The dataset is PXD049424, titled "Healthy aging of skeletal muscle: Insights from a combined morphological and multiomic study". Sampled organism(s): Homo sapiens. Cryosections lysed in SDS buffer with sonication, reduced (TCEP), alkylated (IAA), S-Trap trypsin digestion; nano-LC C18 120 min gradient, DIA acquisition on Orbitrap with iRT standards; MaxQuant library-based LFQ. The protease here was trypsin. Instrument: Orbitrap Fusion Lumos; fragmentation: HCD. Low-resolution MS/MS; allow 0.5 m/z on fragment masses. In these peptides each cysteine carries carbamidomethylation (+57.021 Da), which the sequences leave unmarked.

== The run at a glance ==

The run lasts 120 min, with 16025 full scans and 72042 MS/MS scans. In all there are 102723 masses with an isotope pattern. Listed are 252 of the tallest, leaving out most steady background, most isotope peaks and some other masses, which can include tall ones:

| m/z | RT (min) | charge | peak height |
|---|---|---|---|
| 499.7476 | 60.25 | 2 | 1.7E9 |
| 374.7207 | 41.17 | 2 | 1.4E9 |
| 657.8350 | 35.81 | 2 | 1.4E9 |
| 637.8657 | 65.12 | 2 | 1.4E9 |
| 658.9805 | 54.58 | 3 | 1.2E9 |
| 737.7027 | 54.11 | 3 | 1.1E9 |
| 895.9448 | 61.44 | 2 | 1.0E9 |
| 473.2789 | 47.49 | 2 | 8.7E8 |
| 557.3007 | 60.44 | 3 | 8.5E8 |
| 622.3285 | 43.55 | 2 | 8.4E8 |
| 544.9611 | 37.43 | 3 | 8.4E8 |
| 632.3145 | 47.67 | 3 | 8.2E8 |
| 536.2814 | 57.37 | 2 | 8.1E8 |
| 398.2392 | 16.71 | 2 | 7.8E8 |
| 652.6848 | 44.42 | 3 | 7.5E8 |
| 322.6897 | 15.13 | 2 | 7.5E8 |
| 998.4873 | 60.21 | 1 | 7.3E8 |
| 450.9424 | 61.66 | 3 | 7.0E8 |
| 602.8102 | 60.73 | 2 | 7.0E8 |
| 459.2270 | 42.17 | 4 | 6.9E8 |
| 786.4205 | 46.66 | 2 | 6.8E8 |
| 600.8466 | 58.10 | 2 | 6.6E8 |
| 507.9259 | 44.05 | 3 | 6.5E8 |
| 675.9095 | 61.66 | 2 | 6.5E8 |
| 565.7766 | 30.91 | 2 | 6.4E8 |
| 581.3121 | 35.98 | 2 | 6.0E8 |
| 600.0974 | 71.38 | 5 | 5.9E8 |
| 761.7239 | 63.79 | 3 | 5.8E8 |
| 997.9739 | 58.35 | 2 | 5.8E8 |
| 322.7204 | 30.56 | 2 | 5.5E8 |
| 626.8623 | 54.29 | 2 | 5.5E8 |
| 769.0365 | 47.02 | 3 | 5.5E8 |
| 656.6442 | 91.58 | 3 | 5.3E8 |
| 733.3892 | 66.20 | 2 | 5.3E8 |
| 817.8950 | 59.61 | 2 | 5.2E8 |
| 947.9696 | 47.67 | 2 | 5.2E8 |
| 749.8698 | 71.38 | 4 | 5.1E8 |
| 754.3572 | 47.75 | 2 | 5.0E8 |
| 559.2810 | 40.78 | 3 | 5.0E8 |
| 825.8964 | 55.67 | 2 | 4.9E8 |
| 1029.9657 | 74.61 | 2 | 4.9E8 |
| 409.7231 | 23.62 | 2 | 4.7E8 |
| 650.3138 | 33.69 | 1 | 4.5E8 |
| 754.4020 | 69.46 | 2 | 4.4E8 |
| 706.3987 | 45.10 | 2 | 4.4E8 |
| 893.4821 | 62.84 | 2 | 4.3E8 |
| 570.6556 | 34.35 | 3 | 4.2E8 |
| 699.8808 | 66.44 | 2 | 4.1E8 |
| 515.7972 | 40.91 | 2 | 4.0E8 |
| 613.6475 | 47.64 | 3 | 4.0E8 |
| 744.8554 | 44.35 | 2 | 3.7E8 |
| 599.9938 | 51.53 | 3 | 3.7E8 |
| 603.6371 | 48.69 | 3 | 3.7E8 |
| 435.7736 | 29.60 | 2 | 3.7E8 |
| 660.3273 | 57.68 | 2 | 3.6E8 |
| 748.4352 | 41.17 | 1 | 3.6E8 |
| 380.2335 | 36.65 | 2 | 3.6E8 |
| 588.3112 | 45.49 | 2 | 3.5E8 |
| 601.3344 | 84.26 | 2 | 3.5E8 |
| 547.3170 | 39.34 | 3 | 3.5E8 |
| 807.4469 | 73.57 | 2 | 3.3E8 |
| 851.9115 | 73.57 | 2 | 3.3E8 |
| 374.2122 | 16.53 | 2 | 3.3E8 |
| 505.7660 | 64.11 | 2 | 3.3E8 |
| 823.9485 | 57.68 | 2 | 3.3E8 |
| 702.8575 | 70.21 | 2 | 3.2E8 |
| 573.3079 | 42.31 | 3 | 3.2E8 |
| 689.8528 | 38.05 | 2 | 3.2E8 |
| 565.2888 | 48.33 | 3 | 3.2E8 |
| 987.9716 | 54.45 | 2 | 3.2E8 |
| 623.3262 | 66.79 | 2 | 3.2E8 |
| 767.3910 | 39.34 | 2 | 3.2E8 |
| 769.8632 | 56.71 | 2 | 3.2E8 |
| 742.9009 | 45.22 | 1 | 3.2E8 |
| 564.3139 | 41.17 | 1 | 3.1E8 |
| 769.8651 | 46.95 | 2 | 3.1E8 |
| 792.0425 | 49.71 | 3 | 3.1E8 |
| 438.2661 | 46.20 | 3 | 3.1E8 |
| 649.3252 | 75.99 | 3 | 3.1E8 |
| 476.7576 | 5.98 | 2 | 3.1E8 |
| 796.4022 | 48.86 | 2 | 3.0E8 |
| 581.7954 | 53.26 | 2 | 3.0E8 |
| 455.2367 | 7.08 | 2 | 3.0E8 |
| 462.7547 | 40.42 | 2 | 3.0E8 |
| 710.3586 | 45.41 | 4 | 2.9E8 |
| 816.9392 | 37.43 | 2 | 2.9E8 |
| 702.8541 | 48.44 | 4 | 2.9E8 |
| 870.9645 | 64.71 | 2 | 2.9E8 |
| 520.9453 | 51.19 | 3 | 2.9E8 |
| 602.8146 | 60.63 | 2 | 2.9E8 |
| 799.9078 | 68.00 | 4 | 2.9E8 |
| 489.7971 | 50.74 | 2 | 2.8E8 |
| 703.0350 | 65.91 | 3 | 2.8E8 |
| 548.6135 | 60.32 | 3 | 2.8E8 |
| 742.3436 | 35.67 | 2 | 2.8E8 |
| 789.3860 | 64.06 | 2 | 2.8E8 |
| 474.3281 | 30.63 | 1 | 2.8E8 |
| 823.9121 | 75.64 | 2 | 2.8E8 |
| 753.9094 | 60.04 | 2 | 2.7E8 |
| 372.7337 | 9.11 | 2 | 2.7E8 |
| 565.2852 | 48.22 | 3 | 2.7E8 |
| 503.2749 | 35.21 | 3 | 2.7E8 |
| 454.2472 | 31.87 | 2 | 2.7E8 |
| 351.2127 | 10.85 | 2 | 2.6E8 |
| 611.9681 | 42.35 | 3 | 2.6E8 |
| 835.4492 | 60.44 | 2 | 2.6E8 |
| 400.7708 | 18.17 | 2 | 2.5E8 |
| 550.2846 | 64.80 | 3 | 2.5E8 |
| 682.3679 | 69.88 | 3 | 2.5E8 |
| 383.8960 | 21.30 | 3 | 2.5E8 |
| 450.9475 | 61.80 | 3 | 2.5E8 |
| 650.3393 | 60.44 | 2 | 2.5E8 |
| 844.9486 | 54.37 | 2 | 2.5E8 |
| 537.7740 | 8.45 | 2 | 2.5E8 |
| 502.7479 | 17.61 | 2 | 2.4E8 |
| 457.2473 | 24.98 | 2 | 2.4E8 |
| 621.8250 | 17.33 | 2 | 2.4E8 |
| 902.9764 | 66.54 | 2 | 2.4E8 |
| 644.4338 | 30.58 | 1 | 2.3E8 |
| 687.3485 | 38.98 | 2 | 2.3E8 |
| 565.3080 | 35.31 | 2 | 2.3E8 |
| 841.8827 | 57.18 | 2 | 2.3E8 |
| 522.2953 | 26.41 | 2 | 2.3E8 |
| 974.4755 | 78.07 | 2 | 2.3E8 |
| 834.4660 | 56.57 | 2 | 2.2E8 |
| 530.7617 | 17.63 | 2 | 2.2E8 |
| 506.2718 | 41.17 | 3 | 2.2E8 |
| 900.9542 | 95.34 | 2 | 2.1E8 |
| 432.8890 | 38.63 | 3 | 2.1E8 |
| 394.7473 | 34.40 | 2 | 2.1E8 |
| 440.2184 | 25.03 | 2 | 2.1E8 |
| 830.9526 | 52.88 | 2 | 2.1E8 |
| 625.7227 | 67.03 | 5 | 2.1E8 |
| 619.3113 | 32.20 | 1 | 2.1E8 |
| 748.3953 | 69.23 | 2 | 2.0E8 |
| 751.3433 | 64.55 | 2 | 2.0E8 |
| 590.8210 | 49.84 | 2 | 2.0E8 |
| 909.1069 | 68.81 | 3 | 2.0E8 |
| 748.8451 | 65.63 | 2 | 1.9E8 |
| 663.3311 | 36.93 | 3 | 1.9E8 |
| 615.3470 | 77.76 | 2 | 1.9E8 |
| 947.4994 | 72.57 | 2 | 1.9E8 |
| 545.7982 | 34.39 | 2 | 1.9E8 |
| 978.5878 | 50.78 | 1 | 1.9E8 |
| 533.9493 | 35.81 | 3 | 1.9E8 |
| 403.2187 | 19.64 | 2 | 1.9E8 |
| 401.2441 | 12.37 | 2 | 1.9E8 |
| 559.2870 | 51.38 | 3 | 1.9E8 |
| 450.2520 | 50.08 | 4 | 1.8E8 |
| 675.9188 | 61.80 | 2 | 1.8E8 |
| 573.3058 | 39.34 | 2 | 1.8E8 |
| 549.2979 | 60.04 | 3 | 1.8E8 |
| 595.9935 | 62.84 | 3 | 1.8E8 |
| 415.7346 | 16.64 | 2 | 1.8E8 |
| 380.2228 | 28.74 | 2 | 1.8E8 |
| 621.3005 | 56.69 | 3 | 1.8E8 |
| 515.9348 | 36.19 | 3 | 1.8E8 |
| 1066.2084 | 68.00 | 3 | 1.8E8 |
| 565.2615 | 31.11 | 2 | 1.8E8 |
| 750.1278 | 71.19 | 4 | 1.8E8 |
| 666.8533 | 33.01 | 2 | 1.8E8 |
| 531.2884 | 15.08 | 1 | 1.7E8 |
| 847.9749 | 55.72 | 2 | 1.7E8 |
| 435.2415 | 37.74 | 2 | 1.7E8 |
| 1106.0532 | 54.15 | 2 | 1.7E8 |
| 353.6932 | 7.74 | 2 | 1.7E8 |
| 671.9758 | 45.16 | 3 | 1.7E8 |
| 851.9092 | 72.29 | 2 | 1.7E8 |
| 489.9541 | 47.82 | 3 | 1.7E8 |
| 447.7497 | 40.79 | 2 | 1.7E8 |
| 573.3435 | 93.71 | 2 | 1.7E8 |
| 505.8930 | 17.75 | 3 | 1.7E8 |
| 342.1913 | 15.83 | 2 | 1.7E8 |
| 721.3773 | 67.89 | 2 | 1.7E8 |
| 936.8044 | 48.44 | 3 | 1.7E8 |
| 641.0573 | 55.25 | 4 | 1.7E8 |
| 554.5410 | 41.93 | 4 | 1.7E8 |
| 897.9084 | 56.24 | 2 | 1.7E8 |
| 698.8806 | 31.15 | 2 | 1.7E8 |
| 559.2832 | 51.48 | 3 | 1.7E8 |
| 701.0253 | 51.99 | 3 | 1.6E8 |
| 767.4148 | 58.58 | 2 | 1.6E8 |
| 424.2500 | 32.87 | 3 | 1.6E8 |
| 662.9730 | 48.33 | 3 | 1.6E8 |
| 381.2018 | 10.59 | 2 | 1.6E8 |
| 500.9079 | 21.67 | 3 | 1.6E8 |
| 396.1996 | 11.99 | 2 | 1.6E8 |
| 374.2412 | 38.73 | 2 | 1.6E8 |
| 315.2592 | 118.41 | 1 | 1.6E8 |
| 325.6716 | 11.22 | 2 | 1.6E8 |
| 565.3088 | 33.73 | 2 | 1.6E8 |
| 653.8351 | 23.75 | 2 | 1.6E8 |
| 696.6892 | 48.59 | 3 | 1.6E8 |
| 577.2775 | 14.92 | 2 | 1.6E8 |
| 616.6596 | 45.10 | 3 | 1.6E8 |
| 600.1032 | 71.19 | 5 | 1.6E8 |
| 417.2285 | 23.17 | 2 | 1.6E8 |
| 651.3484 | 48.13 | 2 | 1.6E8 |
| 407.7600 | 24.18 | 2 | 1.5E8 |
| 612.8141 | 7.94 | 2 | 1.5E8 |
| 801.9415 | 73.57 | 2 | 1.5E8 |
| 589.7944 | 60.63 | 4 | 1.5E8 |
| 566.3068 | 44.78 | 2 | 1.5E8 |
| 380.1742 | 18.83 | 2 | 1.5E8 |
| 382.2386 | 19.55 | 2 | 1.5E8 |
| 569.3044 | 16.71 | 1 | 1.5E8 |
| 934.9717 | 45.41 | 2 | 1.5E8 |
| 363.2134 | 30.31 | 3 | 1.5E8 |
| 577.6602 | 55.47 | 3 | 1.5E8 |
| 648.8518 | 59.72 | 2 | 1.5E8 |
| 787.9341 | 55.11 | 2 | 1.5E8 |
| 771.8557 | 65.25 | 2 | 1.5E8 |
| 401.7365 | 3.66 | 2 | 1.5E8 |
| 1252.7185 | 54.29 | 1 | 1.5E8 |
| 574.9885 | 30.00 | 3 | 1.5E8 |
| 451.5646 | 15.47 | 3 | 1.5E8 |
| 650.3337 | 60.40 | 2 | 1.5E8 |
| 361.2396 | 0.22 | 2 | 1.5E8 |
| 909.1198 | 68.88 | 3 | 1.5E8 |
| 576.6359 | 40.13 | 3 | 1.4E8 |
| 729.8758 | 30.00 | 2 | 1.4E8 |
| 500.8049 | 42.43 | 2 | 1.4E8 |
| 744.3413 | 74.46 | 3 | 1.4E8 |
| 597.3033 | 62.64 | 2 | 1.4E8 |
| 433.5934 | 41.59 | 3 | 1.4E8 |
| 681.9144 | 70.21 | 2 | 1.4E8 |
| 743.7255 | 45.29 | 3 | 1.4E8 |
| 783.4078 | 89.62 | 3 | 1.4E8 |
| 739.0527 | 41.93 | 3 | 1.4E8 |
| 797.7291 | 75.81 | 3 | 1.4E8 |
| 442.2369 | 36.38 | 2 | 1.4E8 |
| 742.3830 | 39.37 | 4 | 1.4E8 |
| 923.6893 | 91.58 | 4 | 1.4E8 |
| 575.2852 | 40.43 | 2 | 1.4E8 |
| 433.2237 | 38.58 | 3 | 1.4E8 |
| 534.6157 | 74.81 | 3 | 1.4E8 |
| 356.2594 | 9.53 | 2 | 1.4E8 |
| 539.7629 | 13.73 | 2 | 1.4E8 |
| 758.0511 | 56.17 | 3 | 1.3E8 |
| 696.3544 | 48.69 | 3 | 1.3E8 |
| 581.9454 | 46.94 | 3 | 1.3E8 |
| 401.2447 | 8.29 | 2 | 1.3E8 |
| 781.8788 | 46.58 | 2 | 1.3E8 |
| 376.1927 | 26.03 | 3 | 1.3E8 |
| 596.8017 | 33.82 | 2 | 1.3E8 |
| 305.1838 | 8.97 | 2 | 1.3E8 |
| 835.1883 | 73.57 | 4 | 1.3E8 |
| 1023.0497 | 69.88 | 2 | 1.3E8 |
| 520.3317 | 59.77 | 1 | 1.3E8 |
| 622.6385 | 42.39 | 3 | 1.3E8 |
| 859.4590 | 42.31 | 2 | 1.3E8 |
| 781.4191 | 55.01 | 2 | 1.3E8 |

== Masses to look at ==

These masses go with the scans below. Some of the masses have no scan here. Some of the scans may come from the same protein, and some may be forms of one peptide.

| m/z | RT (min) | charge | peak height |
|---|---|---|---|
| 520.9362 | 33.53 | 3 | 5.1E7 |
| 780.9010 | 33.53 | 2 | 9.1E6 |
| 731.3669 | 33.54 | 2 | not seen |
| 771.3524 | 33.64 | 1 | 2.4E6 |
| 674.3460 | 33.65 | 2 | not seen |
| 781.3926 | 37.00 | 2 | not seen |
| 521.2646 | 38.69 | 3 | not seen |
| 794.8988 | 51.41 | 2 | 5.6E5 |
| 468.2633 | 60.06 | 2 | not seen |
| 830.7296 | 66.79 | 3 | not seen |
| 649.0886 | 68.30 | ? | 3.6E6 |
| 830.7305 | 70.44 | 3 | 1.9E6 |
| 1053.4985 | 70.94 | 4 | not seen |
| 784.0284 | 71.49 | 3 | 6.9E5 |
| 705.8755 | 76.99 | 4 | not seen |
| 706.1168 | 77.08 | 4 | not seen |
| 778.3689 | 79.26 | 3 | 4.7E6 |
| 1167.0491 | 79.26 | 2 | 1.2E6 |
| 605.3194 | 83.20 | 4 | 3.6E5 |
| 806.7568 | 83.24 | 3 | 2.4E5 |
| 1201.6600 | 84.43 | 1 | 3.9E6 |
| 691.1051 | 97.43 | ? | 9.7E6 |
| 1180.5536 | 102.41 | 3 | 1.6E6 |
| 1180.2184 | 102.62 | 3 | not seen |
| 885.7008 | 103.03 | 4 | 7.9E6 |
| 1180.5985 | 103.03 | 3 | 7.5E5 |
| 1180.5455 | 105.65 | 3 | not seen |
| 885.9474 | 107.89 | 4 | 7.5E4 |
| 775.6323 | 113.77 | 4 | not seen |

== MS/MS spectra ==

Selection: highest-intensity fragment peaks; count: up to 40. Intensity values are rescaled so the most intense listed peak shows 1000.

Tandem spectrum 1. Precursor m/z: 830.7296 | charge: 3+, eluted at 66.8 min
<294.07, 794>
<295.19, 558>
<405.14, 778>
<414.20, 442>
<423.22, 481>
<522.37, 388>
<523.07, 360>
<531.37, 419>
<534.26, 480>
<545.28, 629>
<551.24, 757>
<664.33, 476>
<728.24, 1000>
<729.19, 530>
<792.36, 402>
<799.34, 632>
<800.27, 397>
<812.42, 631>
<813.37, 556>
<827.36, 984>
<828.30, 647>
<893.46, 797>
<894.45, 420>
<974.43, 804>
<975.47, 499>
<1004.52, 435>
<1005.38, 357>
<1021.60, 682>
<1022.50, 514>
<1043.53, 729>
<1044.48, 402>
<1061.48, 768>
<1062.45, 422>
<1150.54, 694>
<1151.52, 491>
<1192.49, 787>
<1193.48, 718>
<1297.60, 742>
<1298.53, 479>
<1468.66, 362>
Leading candidate: RAGGANSNVFSMFEQ[+0.9840]TQIQEFK, probability 0.65 or RAGGANSN[+0.9840]VFSMFEQTQIQEFK, probability 0.10 or RAGGANSNVFSMFEQTQ[+0.9840]IQEFK, probability 0.05 or RAGGAN[+0.9840]SNVFSMFEQTQIQEFK, probability 0.05
From: Myosin regulatory light chain 2, ventricular/cardiac muscle isoform (MYL2, P10916)
Explained peaks for the first candidate: y2 294.07, y3 423.22, y4 551.24, y5 664.33, y6 792.36, y7 893.46, y8 1022.50, y9 1151.52, b8 728.24, b9 827.36, b9^2 414.20, b10 974.43, b11 1061.48, b11^2 531.37, b12 1192.49, b14 1468.66, b15^2 799.34, b8 M+1 729.19, b9 M+1 828.30, y7 M+1 894.45, b10 M+1 975.47, b11 M+1 1062.45, b12 M+1 1193.48

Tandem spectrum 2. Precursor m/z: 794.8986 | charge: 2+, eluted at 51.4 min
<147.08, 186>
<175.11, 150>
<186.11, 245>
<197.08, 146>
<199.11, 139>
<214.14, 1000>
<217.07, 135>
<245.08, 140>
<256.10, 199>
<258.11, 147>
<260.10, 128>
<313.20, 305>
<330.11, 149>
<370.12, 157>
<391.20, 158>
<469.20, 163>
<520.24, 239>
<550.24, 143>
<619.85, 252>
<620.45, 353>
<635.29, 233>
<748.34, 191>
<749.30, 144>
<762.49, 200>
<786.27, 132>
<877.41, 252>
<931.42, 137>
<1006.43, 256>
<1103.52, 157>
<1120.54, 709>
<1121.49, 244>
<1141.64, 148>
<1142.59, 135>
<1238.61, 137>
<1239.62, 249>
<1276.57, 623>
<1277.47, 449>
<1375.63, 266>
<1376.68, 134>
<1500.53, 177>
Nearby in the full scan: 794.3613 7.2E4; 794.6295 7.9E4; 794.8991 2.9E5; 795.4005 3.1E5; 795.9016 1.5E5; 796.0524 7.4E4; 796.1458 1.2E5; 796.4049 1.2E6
Leading candidate: VNVK[+27.9949]NEEIDEMIK, probability 0.90
From: Myosin regulatory light chain 2, ventricular/cardiac muscle isoform (MYL2, P10916)
Explained peaks: y1 147.08, y2 260.10, y3 391.20, y4 520.24, y5 635.29, y6 748.34, y7 877.41, y8 1006.43, y9 1120.54, y10 1276.57, y11 1375.63, b2 214.14, b3 313.20, b4 469.20, y9-NH3 1103.52, b2-NH3 197.08, a2 186.11, y9 M+1 1121.49, y10 M+1 1277.47, y11 M+1 1376.68

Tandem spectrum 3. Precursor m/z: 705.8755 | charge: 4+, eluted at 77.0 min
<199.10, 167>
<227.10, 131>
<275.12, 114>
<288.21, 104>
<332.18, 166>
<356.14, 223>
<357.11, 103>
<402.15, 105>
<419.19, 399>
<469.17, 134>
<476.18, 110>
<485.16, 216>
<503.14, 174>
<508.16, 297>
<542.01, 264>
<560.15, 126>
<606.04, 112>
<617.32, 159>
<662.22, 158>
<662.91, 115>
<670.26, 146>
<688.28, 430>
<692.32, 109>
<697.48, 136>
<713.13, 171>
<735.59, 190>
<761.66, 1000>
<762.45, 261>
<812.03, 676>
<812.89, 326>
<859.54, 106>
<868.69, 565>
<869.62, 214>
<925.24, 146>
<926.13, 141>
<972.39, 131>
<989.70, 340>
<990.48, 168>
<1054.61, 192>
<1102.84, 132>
Leading candidate: FGEGLLPEEILTPTLYHGYYVRPR, probability 0.90
From: Heat shock protein beta-2 (HSPB2, Q16082)
Explained peaks: y9^2 606.04, y11^2 713.13, y12^2 761.66, y12^3 508.16, y13^2 812.03, y13^3 542.01, y14^2 868.69, y15^2 925.24, y16^2 989.70, y18^2 1102.84, y18^3 735.59, b6 617.32, b9 972.39, y14-H2O^2 859.54

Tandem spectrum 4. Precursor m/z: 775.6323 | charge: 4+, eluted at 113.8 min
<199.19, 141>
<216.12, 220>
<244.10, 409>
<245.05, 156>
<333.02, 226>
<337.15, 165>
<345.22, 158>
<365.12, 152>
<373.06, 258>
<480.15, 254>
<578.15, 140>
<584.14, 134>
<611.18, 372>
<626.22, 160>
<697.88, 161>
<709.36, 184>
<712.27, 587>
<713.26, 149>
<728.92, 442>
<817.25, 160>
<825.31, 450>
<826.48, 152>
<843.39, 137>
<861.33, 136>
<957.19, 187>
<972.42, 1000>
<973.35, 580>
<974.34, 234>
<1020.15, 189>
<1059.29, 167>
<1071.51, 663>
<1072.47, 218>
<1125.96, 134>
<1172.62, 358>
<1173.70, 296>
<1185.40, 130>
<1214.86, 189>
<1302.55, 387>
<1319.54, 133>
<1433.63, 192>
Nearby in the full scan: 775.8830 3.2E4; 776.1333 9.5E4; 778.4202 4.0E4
Leading candidate: NEEIDEMIKEAPGPINFTVFLTMFGEK, probability 0.99
From: Myosin regulatory light chain 2, ventricular/cardiac muscle isoform (MYL2, P10916)
Explained peaks: y3 333.02, y4 480.15, y5 611.18, y6 712.27, y7 825.31, y8 972.42, y9 1071.51, y10 1172.62, y11 1319.54, y12 1433.63, y19^3 709.36, b2 244.10, b3 373.06, b7 861.33, b11 1302.55, b13^2 728.92, b5-NH3 584.14, a2 216.12, y21^2 or b21-H2O^2 1185.40, y6 M+1 713.26, y7 M+1 826.48, y8 M+1 973.35, y9 M+1 1072.47, y10 M+1 1173.70

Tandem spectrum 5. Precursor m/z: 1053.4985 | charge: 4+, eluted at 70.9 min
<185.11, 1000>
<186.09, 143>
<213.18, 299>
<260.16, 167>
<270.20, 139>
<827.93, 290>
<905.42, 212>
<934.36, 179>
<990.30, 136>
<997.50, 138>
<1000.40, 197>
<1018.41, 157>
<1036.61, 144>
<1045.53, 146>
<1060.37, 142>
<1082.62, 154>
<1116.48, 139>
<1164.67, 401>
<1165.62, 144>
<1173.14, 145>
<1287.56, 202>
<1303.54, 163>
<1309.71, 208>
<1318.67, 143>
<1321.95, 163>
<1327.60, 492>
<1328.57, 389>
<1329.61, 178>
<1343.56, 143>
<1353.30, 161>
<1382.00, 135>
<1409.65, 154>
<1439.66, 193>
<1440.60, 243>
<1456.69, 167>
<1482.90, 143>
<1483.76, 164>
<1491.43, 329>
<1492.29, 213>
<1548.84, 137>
Leading candidate: unknown

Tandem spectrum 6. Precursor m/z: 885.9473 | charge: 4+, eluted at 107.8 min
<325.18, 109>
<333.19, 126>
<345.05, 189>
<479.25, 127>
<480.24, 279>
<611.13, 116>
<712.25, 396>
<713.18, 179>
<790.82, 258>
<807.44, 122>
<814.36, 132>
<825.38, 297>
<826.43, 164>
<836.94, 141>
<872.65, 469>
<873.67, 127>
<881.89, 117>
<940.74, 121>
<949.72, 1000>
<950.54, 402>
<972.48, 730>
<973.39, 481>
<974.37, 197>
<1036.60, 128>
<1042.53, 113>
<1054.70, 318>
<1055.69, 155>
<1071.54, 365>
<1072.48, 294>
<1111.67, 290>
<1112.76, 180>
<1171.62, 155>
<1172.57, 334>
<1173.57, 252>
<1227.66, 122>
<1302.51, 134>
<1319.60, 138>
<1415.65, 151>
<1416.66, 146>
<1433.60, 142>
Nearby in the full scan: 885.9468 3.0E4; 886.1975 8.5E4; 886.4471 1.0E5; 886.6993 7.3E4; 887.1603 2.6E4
Leading candidate: VN[+0.9840]VKNEEIDEMIKEAPGPINFTVFLTMFGEK, probability 0.50 or VNVKN[+0.9840]EEIDEMIKEAPGPINFTVFLTMFGEK, probability 0.45
From: Myosin regulatory light chain 2, ventricular/cardiac muscle isoform (MYL2, P10916)
Explained peaks for the first candidate: y3 333.19, y4 480.24, y5 611.13, y6 712.25, y7 825.38, y8 972.48, y9 1071.54, y10 1172.57, y11 1319.60, y12 1433.60, b7 814.36, b9 1042.53, b10 1171.62, b11 1302.51, b14^2 836.94, b15^2 872.65, b17^2 949.72, b19^2 1054.70, b20^2 1111.67, y7-H2O 807.44, y21^3 or b21^3 790.82, b12 or y12-H2O 1415.65, y6 M+1 713.18, y7 M+1 826.43, y8 M+1 973.39, y9 M+1 1072.48, y10 M+1 1173.57

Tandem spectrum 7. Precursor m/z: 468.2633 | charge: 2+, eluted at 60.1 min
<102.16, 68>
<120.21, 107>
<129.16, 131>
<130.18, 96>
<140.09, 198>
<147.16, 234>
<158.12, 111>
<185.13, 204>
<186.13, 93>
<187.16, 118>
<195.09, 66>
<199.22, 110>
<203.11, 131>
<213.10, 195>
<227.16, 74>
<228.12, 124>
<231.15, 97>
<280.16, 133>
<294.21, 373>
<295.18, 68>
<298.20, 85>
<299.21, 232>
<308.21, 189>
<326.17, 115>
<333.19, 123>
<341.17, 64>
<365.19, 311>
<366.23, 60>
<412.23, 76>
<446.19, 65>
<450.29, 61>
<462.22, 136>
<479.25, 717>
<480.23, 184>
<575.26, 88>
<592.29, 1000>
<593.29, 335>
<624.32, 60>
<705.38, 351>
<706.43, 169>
Leading candidate: ETILNAFK, probability 0.99
From: Myosin regulatory light chain 2, ventricular/cardiac muscle isoform (MYL2, P10916) (or a close relative)
Explained peaks: y1 147.16, y2 294.21, y3 365.19, y4 479.25, y5 592.29, y6 705.38, b2 231.15, y1-H2O 129.16, y4-NH3 462.22, y5-NH3 575.26, b2-H2O 213.10, b3-H2O 326.17, b6-H2O 624.32, a1 102.16, a2 203.11, F immonium 120.21, y3 M+1 366.23, y4 M+1 480.23, y5 M+1 593.29, y6 M+1 706.43

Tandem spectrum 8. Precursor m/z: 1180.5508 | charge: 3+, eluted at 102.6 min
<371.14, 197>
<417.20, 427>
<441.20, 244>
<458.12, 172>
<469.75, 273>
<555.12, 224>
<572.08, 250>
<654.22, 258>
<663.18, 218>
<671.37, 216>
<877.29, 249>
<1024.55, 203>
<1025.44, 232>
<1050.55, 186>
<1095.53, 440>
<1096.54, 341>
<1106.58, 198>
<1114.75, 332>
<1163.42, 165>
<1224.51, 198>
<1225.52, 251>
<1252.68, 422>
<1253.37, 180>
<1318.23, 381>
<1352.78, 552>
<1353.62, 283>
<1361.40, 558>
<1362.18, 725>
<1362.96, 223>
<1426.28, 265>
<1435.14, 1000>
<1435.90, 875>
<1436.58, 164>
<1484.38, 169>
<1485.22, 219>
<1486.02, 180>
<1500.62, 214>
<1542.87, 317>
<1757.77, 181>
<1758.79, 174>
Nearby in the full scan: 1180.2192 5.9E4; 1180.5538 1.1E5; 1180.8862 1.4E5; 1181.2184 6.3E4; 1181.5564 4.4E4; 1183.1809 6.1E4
Leading candidate: AGGANSNVFSMFEQTQIQ[+0.9840]EFKEAFTIMDQNR, probability 0.45 or AGGANSNVFSMFEQTQ[+0.9840]IQEFKEAFTIMDQNR, probability 0.10 or AGGANSNVFSMFEQTQIQEFKEAFTIMDQN[+0.9840]R, probability 0.05 or AGGANSNVFSMFEQTQIQEFKEAFTIMDQ[+0.9840]NR, probability 0.05
From: Myosin regulatory light chain 2, ventricular/cardiac muscle isoform (MYL2, P10916), if the peptide is right
Explained peaks for the first candidate: y3 417.20, y5 663.18, y7 877.29, y8 1024.55, y9 1095.53, y10 1224.51, y11 1352.78, y14 1757.77, y17^2 1050.55, y18^2 1114.75, y20^2 1252.68, y21^2 1318.23, y22^2 1361.40, y23^2 1435.14, b5 371.14, b6 458.12, b7 572.08, b8 671.37, y23-H2O^2 1426.28, b6-NH3 441.20, b7-NH3 555.12, b8-NH3 654.22, y9 M+1 1096.54, y11 M+1 1353.62, y14 M+1 1758.79

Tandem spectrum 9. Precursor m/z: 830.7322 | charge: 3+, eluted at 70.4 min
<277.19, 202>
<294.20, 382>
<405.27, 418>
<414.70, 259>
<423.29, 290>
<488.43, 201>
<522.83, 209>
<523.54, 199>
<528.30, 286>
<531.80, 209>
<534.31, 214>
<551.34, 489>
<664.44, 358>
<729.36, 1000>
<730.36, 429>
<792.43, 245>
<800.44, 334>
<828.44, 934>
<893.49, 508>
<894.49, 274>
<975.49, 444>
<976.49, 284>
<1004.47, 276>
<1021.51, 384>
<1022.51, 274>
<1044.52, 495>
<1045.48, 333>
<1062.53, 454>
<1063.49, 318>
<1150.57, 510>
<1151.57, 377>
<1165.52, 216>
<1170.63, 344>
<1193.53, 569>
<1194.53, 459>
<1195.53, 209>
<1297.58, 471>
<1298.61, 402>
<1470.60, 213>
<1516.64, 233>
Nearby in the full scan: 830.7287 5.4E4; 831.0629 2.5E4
Leading candidate: RAGGAN[+0.9840]SNVFSMFEQTQIQEFK, probability 0.70 or RAGGANSN[+0.9840]VFSMFEQTQIQEFK, probability 0.20
From: Myosin regulatory light chain 2, ventricular/cardiac muscle isoform (MYL2, P10916)
Explained peaks for the first candidate: y2 294.20, y3 423.29, y4 551.34, y5 664.44, y6 792.43, y7 893.49, y8 1021.51, y9 1150.57, y10 1297.58, b6 528.30, b8 729.36, b9 828.44, b9^2 414.70, b10 975.49, b10^2 488.43, b11 1062.53, b11^2 531.80, b12 1193.53, y2-NH3 277.19, y3-H2O 405.27, y4-NH3 534.31, y8-NH3 1004.47, b11-H2O 1044.52, b11-H2O^2 522.83, a9 800.44, b8 M+1 730.36, y7 M+1 894.49, b10 M+1 976.49, y8 M+1 1022.51, b11-H2O M+1 1045.48, b11 M+1 1063.49, y9 M+1 1151.57, b12 M+1 1194.53, y10 M+1 1298.61

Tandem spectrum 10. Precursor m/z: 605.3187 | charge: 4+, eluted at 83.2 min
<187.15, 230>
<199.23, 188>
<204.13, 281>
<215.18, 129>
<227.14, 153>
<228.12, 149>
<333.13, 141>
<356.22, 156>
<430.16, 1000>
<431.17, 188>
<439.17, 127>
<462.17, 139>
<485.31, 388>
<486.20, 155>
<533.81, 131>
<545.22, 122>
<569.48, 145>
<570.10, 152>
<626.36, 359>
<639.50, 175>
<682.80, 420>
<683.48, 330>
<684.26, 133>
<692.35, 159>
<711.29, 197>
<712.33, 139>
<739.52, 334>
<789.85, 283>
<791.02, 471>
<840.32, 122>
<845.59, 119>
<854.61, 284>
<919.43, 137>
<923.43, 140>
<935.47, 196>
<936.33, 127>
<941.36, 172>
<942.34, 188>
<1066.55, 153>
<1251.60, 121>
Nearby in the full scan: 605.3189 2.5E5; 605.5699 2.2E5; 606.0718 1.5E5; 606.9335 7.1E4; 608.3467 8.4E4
Leading candidate: LKGADPEETILNAFKVFDPEGK, probability 0.99
From: Myosin regulatory light chain 2, ventricular/cardiac muscle isoform (MYL2, P10916)
Explained peaks: y2 204.13, y3 333.13, y4 430.16, y5 545.22, y6 692.35, y8 919.43, y9 1066.55, y9^2 533.81, y10^2 569.48, y11 1251.60, y11^2 626.36, y12^2 682.80, y13^2 739.52, y14^2 789.85, y15^2 854.61, y15^3 570.10, b5 485.31, b7 711.29, b7^2 356.22, b8 840.32, b9 941.36, y2-NH3 187.15, y15-H2O^2 845.59, b9-H2O 923.43, y4 M+1 431.17, b5 M+1 486.20

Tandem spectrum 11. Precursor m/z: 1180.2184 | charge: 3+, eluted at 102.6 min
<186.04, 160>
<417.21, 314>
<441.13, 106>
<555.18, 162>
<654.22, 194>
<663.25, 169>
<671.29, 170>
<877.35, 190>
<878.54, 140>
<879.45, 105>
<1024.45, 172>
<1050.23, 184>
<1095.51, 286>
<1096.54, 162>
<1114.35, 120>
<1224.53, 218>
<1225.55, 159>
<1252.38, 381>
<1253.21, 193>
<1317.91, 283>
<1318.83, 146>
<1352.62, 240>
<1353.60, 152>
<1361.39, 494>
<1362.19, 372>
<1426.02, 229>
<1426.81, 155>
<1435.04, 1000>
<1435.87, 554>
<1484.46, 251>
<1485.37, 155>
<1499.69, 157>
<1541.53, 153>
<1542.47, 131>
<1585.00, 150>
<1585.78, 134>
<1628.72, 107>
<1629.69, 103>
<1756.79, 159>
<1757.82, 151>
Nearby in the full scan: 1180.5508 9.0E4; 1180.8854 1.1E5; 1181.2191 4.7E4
Leading candidate: AGGANSNVFSMFEQTQIQEFKEAFTIMDQNR, probability 0.99
From: Myosin regulatory light chain 2, ventricular/cardiac muscle isoform (MYL2, P10916)
Explained peaks: y3 417.21, y5 663.25, y7 877.35, y8 1024.45, y9 1095.51, y10 1224.53, y11 1352.62, y12 1499.69, y13 1628.72, y14 1756.79, y17^2 1050.23, y18^2 1114.35, y20^2 1252.38, y21^2 1317.91, y22^2 1361.39, y23^2 1435.04, y24^2 1484.46, y26^2 1585.00, b3 186.04, b8 671.29, b6-NH3 441.13, b7-NH3 555.18, b8-NH3 654.22, y25^2 or b15 1541.53, y9 M+1 1096.54, y10 M+1 1225.55, y11 M+1 1353.60, y13 M+1 1629.69, y14 M+1 1757.82

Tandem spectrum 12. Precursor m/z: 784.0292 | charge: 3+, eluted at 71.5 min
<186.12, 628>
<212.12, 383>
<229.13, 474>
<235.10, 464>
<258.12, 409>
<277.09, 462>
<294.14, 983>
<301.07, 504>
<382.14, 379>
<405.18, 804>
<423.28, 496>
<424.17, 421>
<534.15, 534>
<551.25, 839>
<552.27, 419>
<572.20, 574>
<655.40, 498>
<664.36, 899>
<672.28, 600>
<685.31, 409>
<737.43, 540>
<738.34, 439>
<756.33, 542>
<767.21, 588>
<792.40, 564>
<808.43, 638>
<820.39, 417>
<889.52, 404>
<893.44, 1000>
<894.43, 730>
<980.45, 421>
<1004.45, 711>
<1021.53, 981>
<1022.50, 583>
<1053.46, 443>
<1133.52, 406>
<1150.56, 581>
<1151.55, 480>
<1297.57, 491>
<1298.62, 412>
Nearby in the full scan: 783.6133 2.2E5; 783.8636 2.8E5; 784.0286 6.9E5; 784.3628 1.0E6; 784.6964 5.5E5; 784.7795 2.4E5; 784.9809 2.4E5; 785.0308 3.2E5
Leading candidate: AGGAN[+0.9840]SNVFSM[+15.9949]FEQTQIQEFK, probability 0.50 or AGGANSN[+0.9840]VFSM[+15.9949]FEQTQIQEFK, probability 0.25 or AGGANSNVFSM[+15.9949]FEQTQIQEFK as its M+1 isotope, probability 0.10
From: Myosin regulatory light chain 2, ventricular/cardiac muscle isoform (MYL2, P10916)
Explained peaks for the first candidate: y2 294.14, y3 423.28, y3^2 212.12, y4 551.25, y5 664.36, y6 792.40, y7 893.44, y8 1021.53, y9 1150.56, y10 1297.57, y14^2 889.52, b3 186.12, b8 672.28, b11 1053.46, y7 M+1 894.43, y8 M+1 1022.50, y9 M+1 1151.55, y10 M+1 1298.62

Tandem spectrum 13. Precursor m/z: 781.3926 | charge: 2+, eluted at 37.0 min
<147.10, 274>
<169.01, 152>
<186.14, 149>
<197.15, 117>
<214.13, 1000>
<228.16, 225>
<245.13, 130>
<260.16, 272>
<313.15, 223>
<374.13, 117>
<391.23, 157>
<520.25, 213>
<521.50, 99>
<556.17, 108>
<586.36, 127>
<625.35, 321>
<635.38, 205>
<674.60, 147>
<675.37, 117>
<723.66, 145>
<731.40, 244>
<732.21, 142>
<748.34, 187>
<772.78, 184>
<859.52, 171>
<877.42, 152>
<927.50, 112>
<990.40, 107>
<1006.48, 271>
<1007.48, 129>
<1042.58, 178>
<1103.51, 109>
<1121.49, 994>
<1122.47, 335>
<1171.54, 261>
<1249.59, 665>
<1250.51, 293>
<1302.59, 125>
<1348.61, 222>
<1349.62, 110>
Relative to scan 2, this peptide measures about 27.01 Da lighter. Recurring here: that scan's y1, y2, y3, y4, y5, y6, y7 and y8. Shifted by that mass: scan 2's y10 to 1249.59, y11 to 1348.61.
Leading candidate: VNVKN[+0.9840]EEIDEMIK, probability 0.98
From: Myosin regulatory light chain 2, ventricular/cardiac muscle isoform (MYL2, P10916)
Explained peaks: y1 147.10, y2 260.16, y3 391.23, y4 520.25, y5 635.38, y6 748.34, y7 877.42, y8 1006.48, y9 1121.49, y10 1249.59, y10^2 625.35, y11 1348.61, b2 214.13, b3 313.15, b5 556.17, b8 927.50, b9 1042.58, b10 1171.54, b10^2 586.36, b11 1302.59, y3-NH3 374.13, y6-NH3 731.40, y9-H2O 1103.51, b2-NH3 197.15, a2 186.14, y6-NH3 M+1 732.21, y8 M+1 1007.48, y9 M+1 1122.47, y10 M+1 1250.51, y11 M+1 1349.62

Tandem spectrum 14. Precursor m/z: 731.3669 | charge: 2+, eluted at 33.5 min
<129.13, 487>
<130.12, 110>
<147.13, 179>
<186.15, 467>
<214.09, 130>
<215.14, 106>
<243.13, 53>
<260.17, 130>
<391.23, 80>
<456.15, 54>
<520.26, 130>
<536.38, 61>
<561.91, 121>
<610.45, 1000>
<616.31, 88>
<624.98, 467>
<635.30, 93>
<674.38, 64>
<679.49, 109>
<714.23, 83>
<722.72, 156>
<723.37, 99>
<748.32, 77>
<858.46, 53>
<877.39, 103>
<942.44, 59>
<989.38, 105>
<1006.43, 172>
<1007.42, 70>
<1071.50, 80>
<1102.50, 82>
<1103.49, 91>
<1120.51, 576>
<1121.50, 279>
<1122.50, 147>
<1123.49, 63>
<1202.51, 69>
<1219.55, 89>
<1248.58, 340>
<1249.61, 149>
Relative to scan 13, the neutral mass is about 100.05 Da lighter. The peaks in common include scan 13's y2, y3, y4, y5, y6, y7, y8 and y10^2. Moved by the same mass, divided by the ion's charge: scan 13's b5 to 456.15 (b4 here), b9 to 942.44 (b8 here), b10 to 1071.50 (b9 here), b10^2 to 536.38 (b9^2 here), b11 to 1202.51 (b10 here).
Leading candidate: NVKNEEIDEMIK, probability 0.99
From: Myosin regulatory light chain 2, ventricular/cardiac muscle isoform (MYL2, P10916)
Explained peaks: y1 147.13, y2 260.17, y3 391.23, y4 520.26, y5 635.30, y6 748.32, y7 877.39, y8 1006.43, y9 1120.51, y10 1248.58, y10^2 624.98, y11^2 674.38, b2 214.09, b4 456.15, b6 714.23, b8 942.44, b9 1071.50, b9^2 536.38, b10 1202.51, y1-H2O 129.13, y2-NH3 243.13, y8-NH3 989.38, y9-H2O 1102.50, y9-NH3 1103.49, a2 186.15, y8 M+1 1007.42, y9 M+1 1121.50, y10 M+1 1249.61

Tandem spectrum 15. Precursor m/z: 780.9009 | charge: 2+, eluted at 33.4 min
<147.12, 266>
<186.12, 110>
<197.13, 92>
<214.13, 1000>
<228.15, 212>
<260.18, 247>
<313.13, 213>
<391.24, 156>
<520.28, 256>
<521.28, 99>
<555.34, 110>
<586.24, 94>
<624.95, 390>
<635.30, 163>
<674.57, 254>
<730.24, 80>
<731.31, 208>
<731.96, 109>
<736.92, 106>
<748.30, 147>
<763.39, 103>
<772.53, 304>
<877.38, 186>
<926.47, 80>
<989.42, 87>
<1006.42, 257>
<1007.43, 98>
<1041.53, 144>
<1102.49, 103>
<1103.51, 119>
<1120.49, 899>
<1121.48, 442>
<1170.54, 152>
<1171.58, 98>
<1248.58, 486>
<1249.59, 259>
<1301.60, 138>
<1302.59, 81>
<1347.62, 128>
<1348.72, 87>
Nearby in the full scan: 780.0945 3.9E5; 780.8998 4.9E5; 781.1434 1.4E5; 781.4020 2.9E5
Against scan 13, the neutral mass is about 0.98 Da lighter. Recurring here: that scan's y2, y3, y4, y5, y6, y7, y8 and y10^2.
Leading candidate: VNVKNEEIDEMIK, probability 0.99
From: Myosin regulatory light chain 2, ventricular/cardiac muscle isoform (MYL2, P10916)
Explained peaks: y1 147.12, y2 260.18, y3 391.24, y4 520.28, y5 635.30, y6 748.30, y7 877.38, y8 1006.42, y9 1120.49, y10 1248.58, y10^2 624.95, y11 1347.62, y11^2 674.57, b2 214.13, b3 313.13, b5 555.34, b8 926.47, b9 1041.53, b10 1170.54, b11 1301.60, y8-NH3 989.42, y9-H2O 1102.49, y9-NH3 1103.51, b2-NH3 197.13, a2 186.12, y6-NH3 or y12^2 731.31, y4 M+1 521.28, y8 M+1 1007.43, y9 M+1 1121.48, b10 M+1 1171.58, y10 M+1 1249.59, b11 M+1 1302.59, y11 M+1 1348.72

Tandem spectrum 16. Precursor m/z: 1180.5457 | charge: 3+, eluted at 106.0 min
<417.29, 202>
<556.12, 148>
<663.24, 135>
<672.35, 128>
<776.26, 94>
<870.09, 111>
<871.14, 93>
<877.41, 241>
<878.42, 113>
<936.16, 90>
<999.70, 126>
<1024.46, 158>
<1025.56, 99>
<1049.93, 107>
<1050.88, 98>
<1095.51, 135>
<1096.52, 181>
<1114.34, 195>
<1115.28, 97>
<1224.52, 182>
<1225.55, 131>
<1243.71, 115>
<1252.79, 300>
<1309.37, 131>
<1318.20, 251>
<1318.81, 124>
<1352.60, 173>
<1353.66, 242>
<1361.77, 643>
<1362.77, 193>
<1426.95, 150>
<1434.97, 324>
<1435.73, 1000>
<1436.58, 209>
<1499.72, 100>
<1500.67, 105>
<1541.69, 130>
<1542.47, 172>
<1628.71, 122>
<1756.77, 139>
Against scan 11, this peptide measures about 0.98 Da heavier. Shared peaks include scan 11's y13, y14, y17^2, y18^2, y20^2, y21^2, y22^2 and y23^2.
Leading candidate: AGGANSNVFSMFEQ[+0.9840]TQIQEFKEAFTIMDQNR, probability 0.75 or AGGANSNVFSMFEQTQIQ[+0.9840]EFKEAFTIMDQNR, probability 0.10 or AGGANSNVFSMFEQTQ[+0.9840]IQEFKEAFTIMDQNR, probability 0.05
From: Myosin regulatory light chain 2, ventricular/cardiac muscle isoform (MYL2, P10916)
Explained peaks for the first candidate: y3 417.29, y5 663.24, y6 776.26, y7 877.41, y8 1024.46, y9 1095.51, y10 1224.52, y11 1352.60, y12 1499.72, y13 1628.71, y14 1756.77, y16^2 999.70, y17^2 1049.93, y18^2 1114.34, y20^2 1252.79, y21^2 1318.20, y22^2 1361.77, y23^2 1434.97, y25^2 1541.69, b15 1542.47, y20-H2O^2 1243.71, y7 M+1 878.42, y8 M+1 1025.56, y10 M+1 1225.55, y12 M+1 1500.67

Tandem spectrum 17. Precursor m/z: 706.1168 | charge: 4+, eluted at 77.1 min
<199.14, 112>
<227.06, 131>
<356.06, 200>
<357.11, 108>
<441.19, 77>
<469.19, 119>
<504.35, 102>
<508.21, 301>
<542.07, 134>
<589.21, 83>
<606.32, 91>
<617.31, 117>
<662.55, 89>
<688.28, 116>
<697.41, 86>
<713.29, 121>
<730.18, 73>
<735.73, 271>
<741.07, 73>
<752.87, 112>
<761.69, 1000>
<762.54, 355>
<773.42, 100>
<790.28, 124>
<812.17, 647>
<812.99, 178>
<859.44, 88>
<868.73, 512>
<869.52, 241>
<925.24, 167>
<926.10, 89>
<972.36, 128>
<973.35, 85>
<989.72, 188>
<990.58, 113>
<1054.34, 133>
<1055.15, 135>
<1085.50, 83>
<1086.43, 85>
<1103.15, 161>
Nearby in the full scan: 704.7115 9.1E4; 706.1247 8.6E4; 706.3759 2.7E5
Leading candidate: unknown

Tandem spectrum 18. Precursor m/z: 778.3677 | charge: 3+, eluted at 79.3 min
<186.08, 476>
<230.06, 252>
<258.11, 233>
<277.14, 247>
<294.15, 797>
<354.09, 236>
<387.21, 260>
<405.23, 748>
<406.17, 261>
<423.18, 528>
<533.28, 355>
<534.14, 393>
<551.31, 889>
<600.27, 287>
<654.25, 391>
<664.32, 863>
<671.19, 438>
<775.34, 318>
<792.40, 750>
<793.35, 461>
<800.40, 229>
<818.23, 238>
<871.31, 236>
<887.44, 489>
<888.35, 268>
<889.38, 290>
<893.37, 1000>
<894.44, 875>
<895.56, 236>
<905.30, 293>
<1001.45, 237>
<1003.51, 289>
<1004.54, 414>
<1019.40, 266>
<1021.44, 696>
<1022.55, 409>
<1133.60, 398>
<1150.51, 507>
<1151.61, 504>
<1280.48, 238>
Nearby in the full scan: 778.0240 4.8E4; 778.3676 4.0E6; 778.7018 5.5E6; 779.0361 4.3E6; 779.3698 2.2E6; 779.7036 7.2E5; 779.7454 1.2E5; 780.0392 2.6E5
Compared with scan 11, the neutral mass is about 1205.55 Da lighter. Recurring here: scan 11's b3 and b8. Moved by the same mass: that scan's y12 to 294.15 (y2 here), y13 to 423.18 (y3 here), y14 to 551.31 (y4 here).
Leading candidate: AGGANSNVFSMFEQTQIQEFK, probability 0.99
From: Myosin regulatory light chain 2, ventricular/cardiac muscle isoform (MYL2, P10916)
Explained peaks: y2 294.15, y3 423.18, y4 551.31, y5 664.32, y6 792.40, y7 893.37, y8 1021.44, y9 1150.51, b3 186.08, b8 671.19, b9 818.23, b10 905.30, y2-NH3 277.14, y6-NH3 775.34, y8-H2O 1003.51, y10-NH3 1280.48, b5-NH3 354.09, b8-NH3 654.25, b9-H2O 800.40, b11-NH3 1019.40, y6 M+1 793.35, y8 M+1 1022.55

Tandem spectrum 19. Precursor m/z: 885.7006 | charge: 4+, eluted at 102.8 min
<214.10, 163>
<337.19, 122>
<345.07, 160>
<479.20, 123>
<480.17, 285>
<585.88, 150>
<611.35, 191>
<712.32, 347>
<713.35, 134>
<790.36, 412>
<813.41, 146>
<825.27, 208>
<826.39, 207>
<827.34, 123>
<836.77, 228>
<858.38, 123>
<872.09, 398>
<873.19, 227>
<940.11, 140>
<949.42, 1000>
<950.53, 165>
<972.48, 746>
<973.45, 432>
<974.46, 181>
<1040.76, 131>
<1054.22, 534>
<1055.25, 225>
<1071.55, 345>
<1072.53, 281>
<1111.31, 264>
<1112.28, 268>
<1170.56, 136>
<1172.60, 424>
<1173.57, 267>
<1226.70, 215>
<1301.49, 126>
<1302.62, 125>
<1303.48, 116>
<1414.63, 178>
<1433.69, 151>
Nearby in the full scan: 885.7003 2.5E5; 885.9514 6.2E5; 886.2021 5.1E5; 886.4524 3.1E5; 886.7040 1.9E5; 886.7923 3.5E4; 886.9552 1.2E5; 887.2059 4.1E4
Compared with scan 4, this peptide measures about 440.27 Da heavier. Shared peaks include that scan's y4, y5, y6, y7, y8, y9, y10 and y12. Shifted by that mass, divided by the ion's charge: that scan's b3 to 813.41 (b7 here), b7 to 1301.49 (b11 here), b13^2 to 949.42 (b17^2 here).
Leading candidate: VNVKNEEIDEMIKEAPGPINFTVFLTMFGEK, probability 0.99
From: Myosin regulatory light chain 2, ventricular/cardiac muscle isoform (MYL2, P10916)
Explained peaks: y4 480.17, y5 611.35, y6 712.32, y7 825.27, y8 972.48, y9 1071.55, y10 1172.60, y12 1433.69, b2 214.10, b7 813.41, b10 1170.56, b10^2 585.88, b11 1301.49, b15^2 872.09, b17^2 949.42, b19^2 1054.22, b21^3 790.36, b17-H2O^2 940.11, b20^2 or y20-H2O^2 1111.31, b12 or b25^2 1414.63, y6 M+1 713.35, y8 M+1 973.45, y9 M+1 1072.53, y10 M+1 1173.57

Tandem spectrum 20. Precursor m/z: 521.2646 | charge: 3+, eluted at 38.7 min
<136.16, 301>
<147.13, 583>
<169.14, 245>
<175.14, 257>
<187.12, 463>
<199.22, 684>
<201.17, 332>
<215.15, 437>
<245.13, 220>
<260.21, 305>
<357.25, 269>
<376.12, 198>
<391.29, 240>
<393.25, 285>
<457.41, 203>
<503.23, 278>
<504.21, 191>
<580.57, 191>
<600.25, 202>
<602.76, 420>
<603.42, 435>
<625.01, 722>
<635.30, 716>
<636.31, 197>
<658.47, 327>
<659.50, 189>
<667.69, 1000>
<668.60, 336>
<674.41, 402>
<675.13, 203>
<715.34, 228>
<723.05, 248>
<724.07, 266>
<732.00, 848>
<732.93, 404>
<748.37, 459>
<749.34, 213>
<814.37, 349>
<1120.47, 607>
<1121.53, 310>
Same neutral mass as scan 13, in a different charge state, but 2 min later. A modification may sit on another residue here, which would move the fragments between the two sites. Recurring here: that scan's y1, y2, y3, y5, y6 and y10^2.
Leading candidate: VN[+0.9840]VKNEEIDEMIK, probability 0.98
From: Myosin regulatory light chain 2, ventricular/cardiac muscle isoform (MYL2, P10916)
Explained peaks: y1 147.13, y2 260.21, y3 391.29, y5 635.30, y6 748.37, y9 1120.47, y10^2 625.01, y11^2 674.41, y12^2 732.00, b2 215.15, b7 814.37, y4-NH3 503.23, y12-H2O^2 723.05, a2 187.12, y5 M+1 636.31, y6 M+1 749.34, y9 M+1 1121.53

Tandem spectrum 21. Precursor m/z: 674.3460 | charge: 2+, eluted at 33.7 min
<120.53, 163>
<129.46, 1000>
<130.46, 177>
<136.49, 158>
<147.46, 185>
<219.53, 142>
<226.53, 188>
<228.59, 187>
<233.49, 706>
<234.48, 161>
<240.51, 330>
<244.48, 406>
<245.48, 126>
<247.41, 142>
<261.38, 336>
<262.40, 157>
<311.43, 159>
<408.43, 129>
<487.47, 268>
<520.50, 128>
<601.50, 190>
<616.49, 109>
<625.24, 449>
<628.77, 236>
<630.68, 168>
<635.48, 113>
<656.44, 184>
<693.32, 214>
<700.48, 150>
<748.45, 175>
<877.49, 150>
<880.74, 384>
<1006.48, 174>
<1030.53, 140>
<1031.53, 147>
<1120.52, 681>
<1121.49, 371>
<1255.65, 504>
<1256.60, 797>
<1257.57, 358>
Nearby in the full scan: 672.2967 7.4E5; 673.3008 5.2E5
Compared with scan 14, the neutral mass is about 114.04 Da lighter. Shared peaks include that scan's y4, y5, y6, y7, y8, y9 and y10^2.
Leading candidate: VKNEEIDEMIK, probability 0.99
From: Myosin regulatory light chain 2, ventricular/cardiac muscle isoform (MYL2, P10916)
Explained peaks: y4 520.50, y5 635.48, y6 748.45, y7 877.49, y8 1006.48, y9 1120.52, y10^2 625.24, b10^2 601.50, y9 M+1 1121.49

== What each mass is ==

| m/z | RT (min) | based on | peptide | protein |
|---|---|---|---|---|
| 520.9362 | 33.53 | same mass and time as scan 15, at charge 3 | VNVKNEEIDEMIK | MYL2 |
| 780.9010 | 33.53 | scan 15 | VNVKNEEIDEMIK | MYL2 |
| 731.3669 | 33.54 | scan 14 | NVKNEEIDEMIK | MYL2 |
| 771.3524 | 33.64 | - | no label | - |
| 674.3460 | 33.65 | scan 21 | VKNEEIDEMIK | MYL2 |
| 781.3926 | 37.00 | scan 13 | VNVKN[+0.9840]EEIDEMIK | MYL2 |
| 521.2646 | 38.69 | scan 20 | VN[+0.9840]VKNEEIDEMIK | MYL2 |
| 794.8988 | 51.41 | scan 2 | VNVK[+27.9949]NEEIDEMIK | MYL2 |
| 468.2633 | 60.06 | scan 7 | ETILNAFK | MYL2 (or a close relative) |
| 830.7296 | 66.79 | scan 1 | RAGGANSNVFSMFEQ[+0.9840]TQIQEFK (site uncertain) | MYL2 |
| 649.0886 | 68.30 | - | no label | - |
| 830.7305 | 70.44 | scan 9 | RAGGAN[+0.9840]SNVFSMFEQTQIQEFK (site uncertain) | MYL2 |
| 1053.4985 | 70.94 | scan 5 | no label | - |
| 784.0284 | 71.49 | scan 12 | AGGAN[+0.9840]SNVFSM[+15.9949]FEQTQIQEFK (modification uncertain) | MYL2 |
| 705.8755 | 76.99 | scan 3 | FGEGLLPEEILTPTLYHGYYVRPR | HSPB2 |
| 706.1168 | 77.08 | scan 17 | no label | - |
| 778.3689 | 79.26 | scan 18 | AGGANSNVFSMFEQTQIQEFK | MYL2 |
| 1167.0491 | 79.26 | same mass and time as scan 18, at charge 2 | AGGANSNVFSMFEQTQIQEFK | MYL2 |
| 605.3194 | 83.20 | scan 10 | LKGADPEETILNAFKVFDPEGK | MYL2 |
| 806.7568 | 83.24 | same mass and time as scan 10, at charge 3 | LKGADPEETILNAFKVFDPEGK | MYL2 |
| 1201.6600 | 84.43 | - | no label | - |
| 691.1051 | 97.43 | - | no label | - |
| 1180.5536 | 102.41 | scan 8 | AGGANSNVFSMFEQTQIQ[+0.9840]EFKEAFTIMDQNR (only a guess) | MYL2, if the peptide is right |
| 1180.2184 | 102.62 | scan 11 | AGGANSNVFSMFEQTQIQEFKEAFTIMDQNR | MYL2 |
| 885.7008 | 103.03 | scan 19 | VNVKNEEIDEMIKEAPGPINFTVFLTMFGEK | MYL2 |
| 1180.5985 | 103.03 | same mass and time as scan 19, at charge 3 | VNVKNEEIDEMIKEAPGPINFTVFLTMFGEK | MYL2 |
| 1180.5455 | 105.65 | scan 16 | AGGANSNVFSMFEQ[+0.9840]TQIQEFKEAFTIMDQNR (site uncertain) | MYL2 |
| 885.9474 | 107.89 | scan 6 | VN[+0.9840]VKNEEIDEMIKEAPGPINFTVFLTMFGEK (site uncertain) | MYL2 |
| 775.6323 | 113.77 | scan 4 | NEEIDEMIKEAPGPINFTVFLTMFGEK | MYL2 |

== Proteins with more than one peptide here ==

- Scans 1, 2, 4, 6, 7, 9, 10, 11, 12, 13, 14, 15, 16, 18, 19, 20 and 21: 10 peptides of Myosin regulatory light chain 2, ventricular/cardiac muscle isoform (MYL2, P10916). These scans cover residues 9-40 and 59-111 of its 166 residues. 1 of the peptides could also come from a close relative. Scan 8 may belong here too.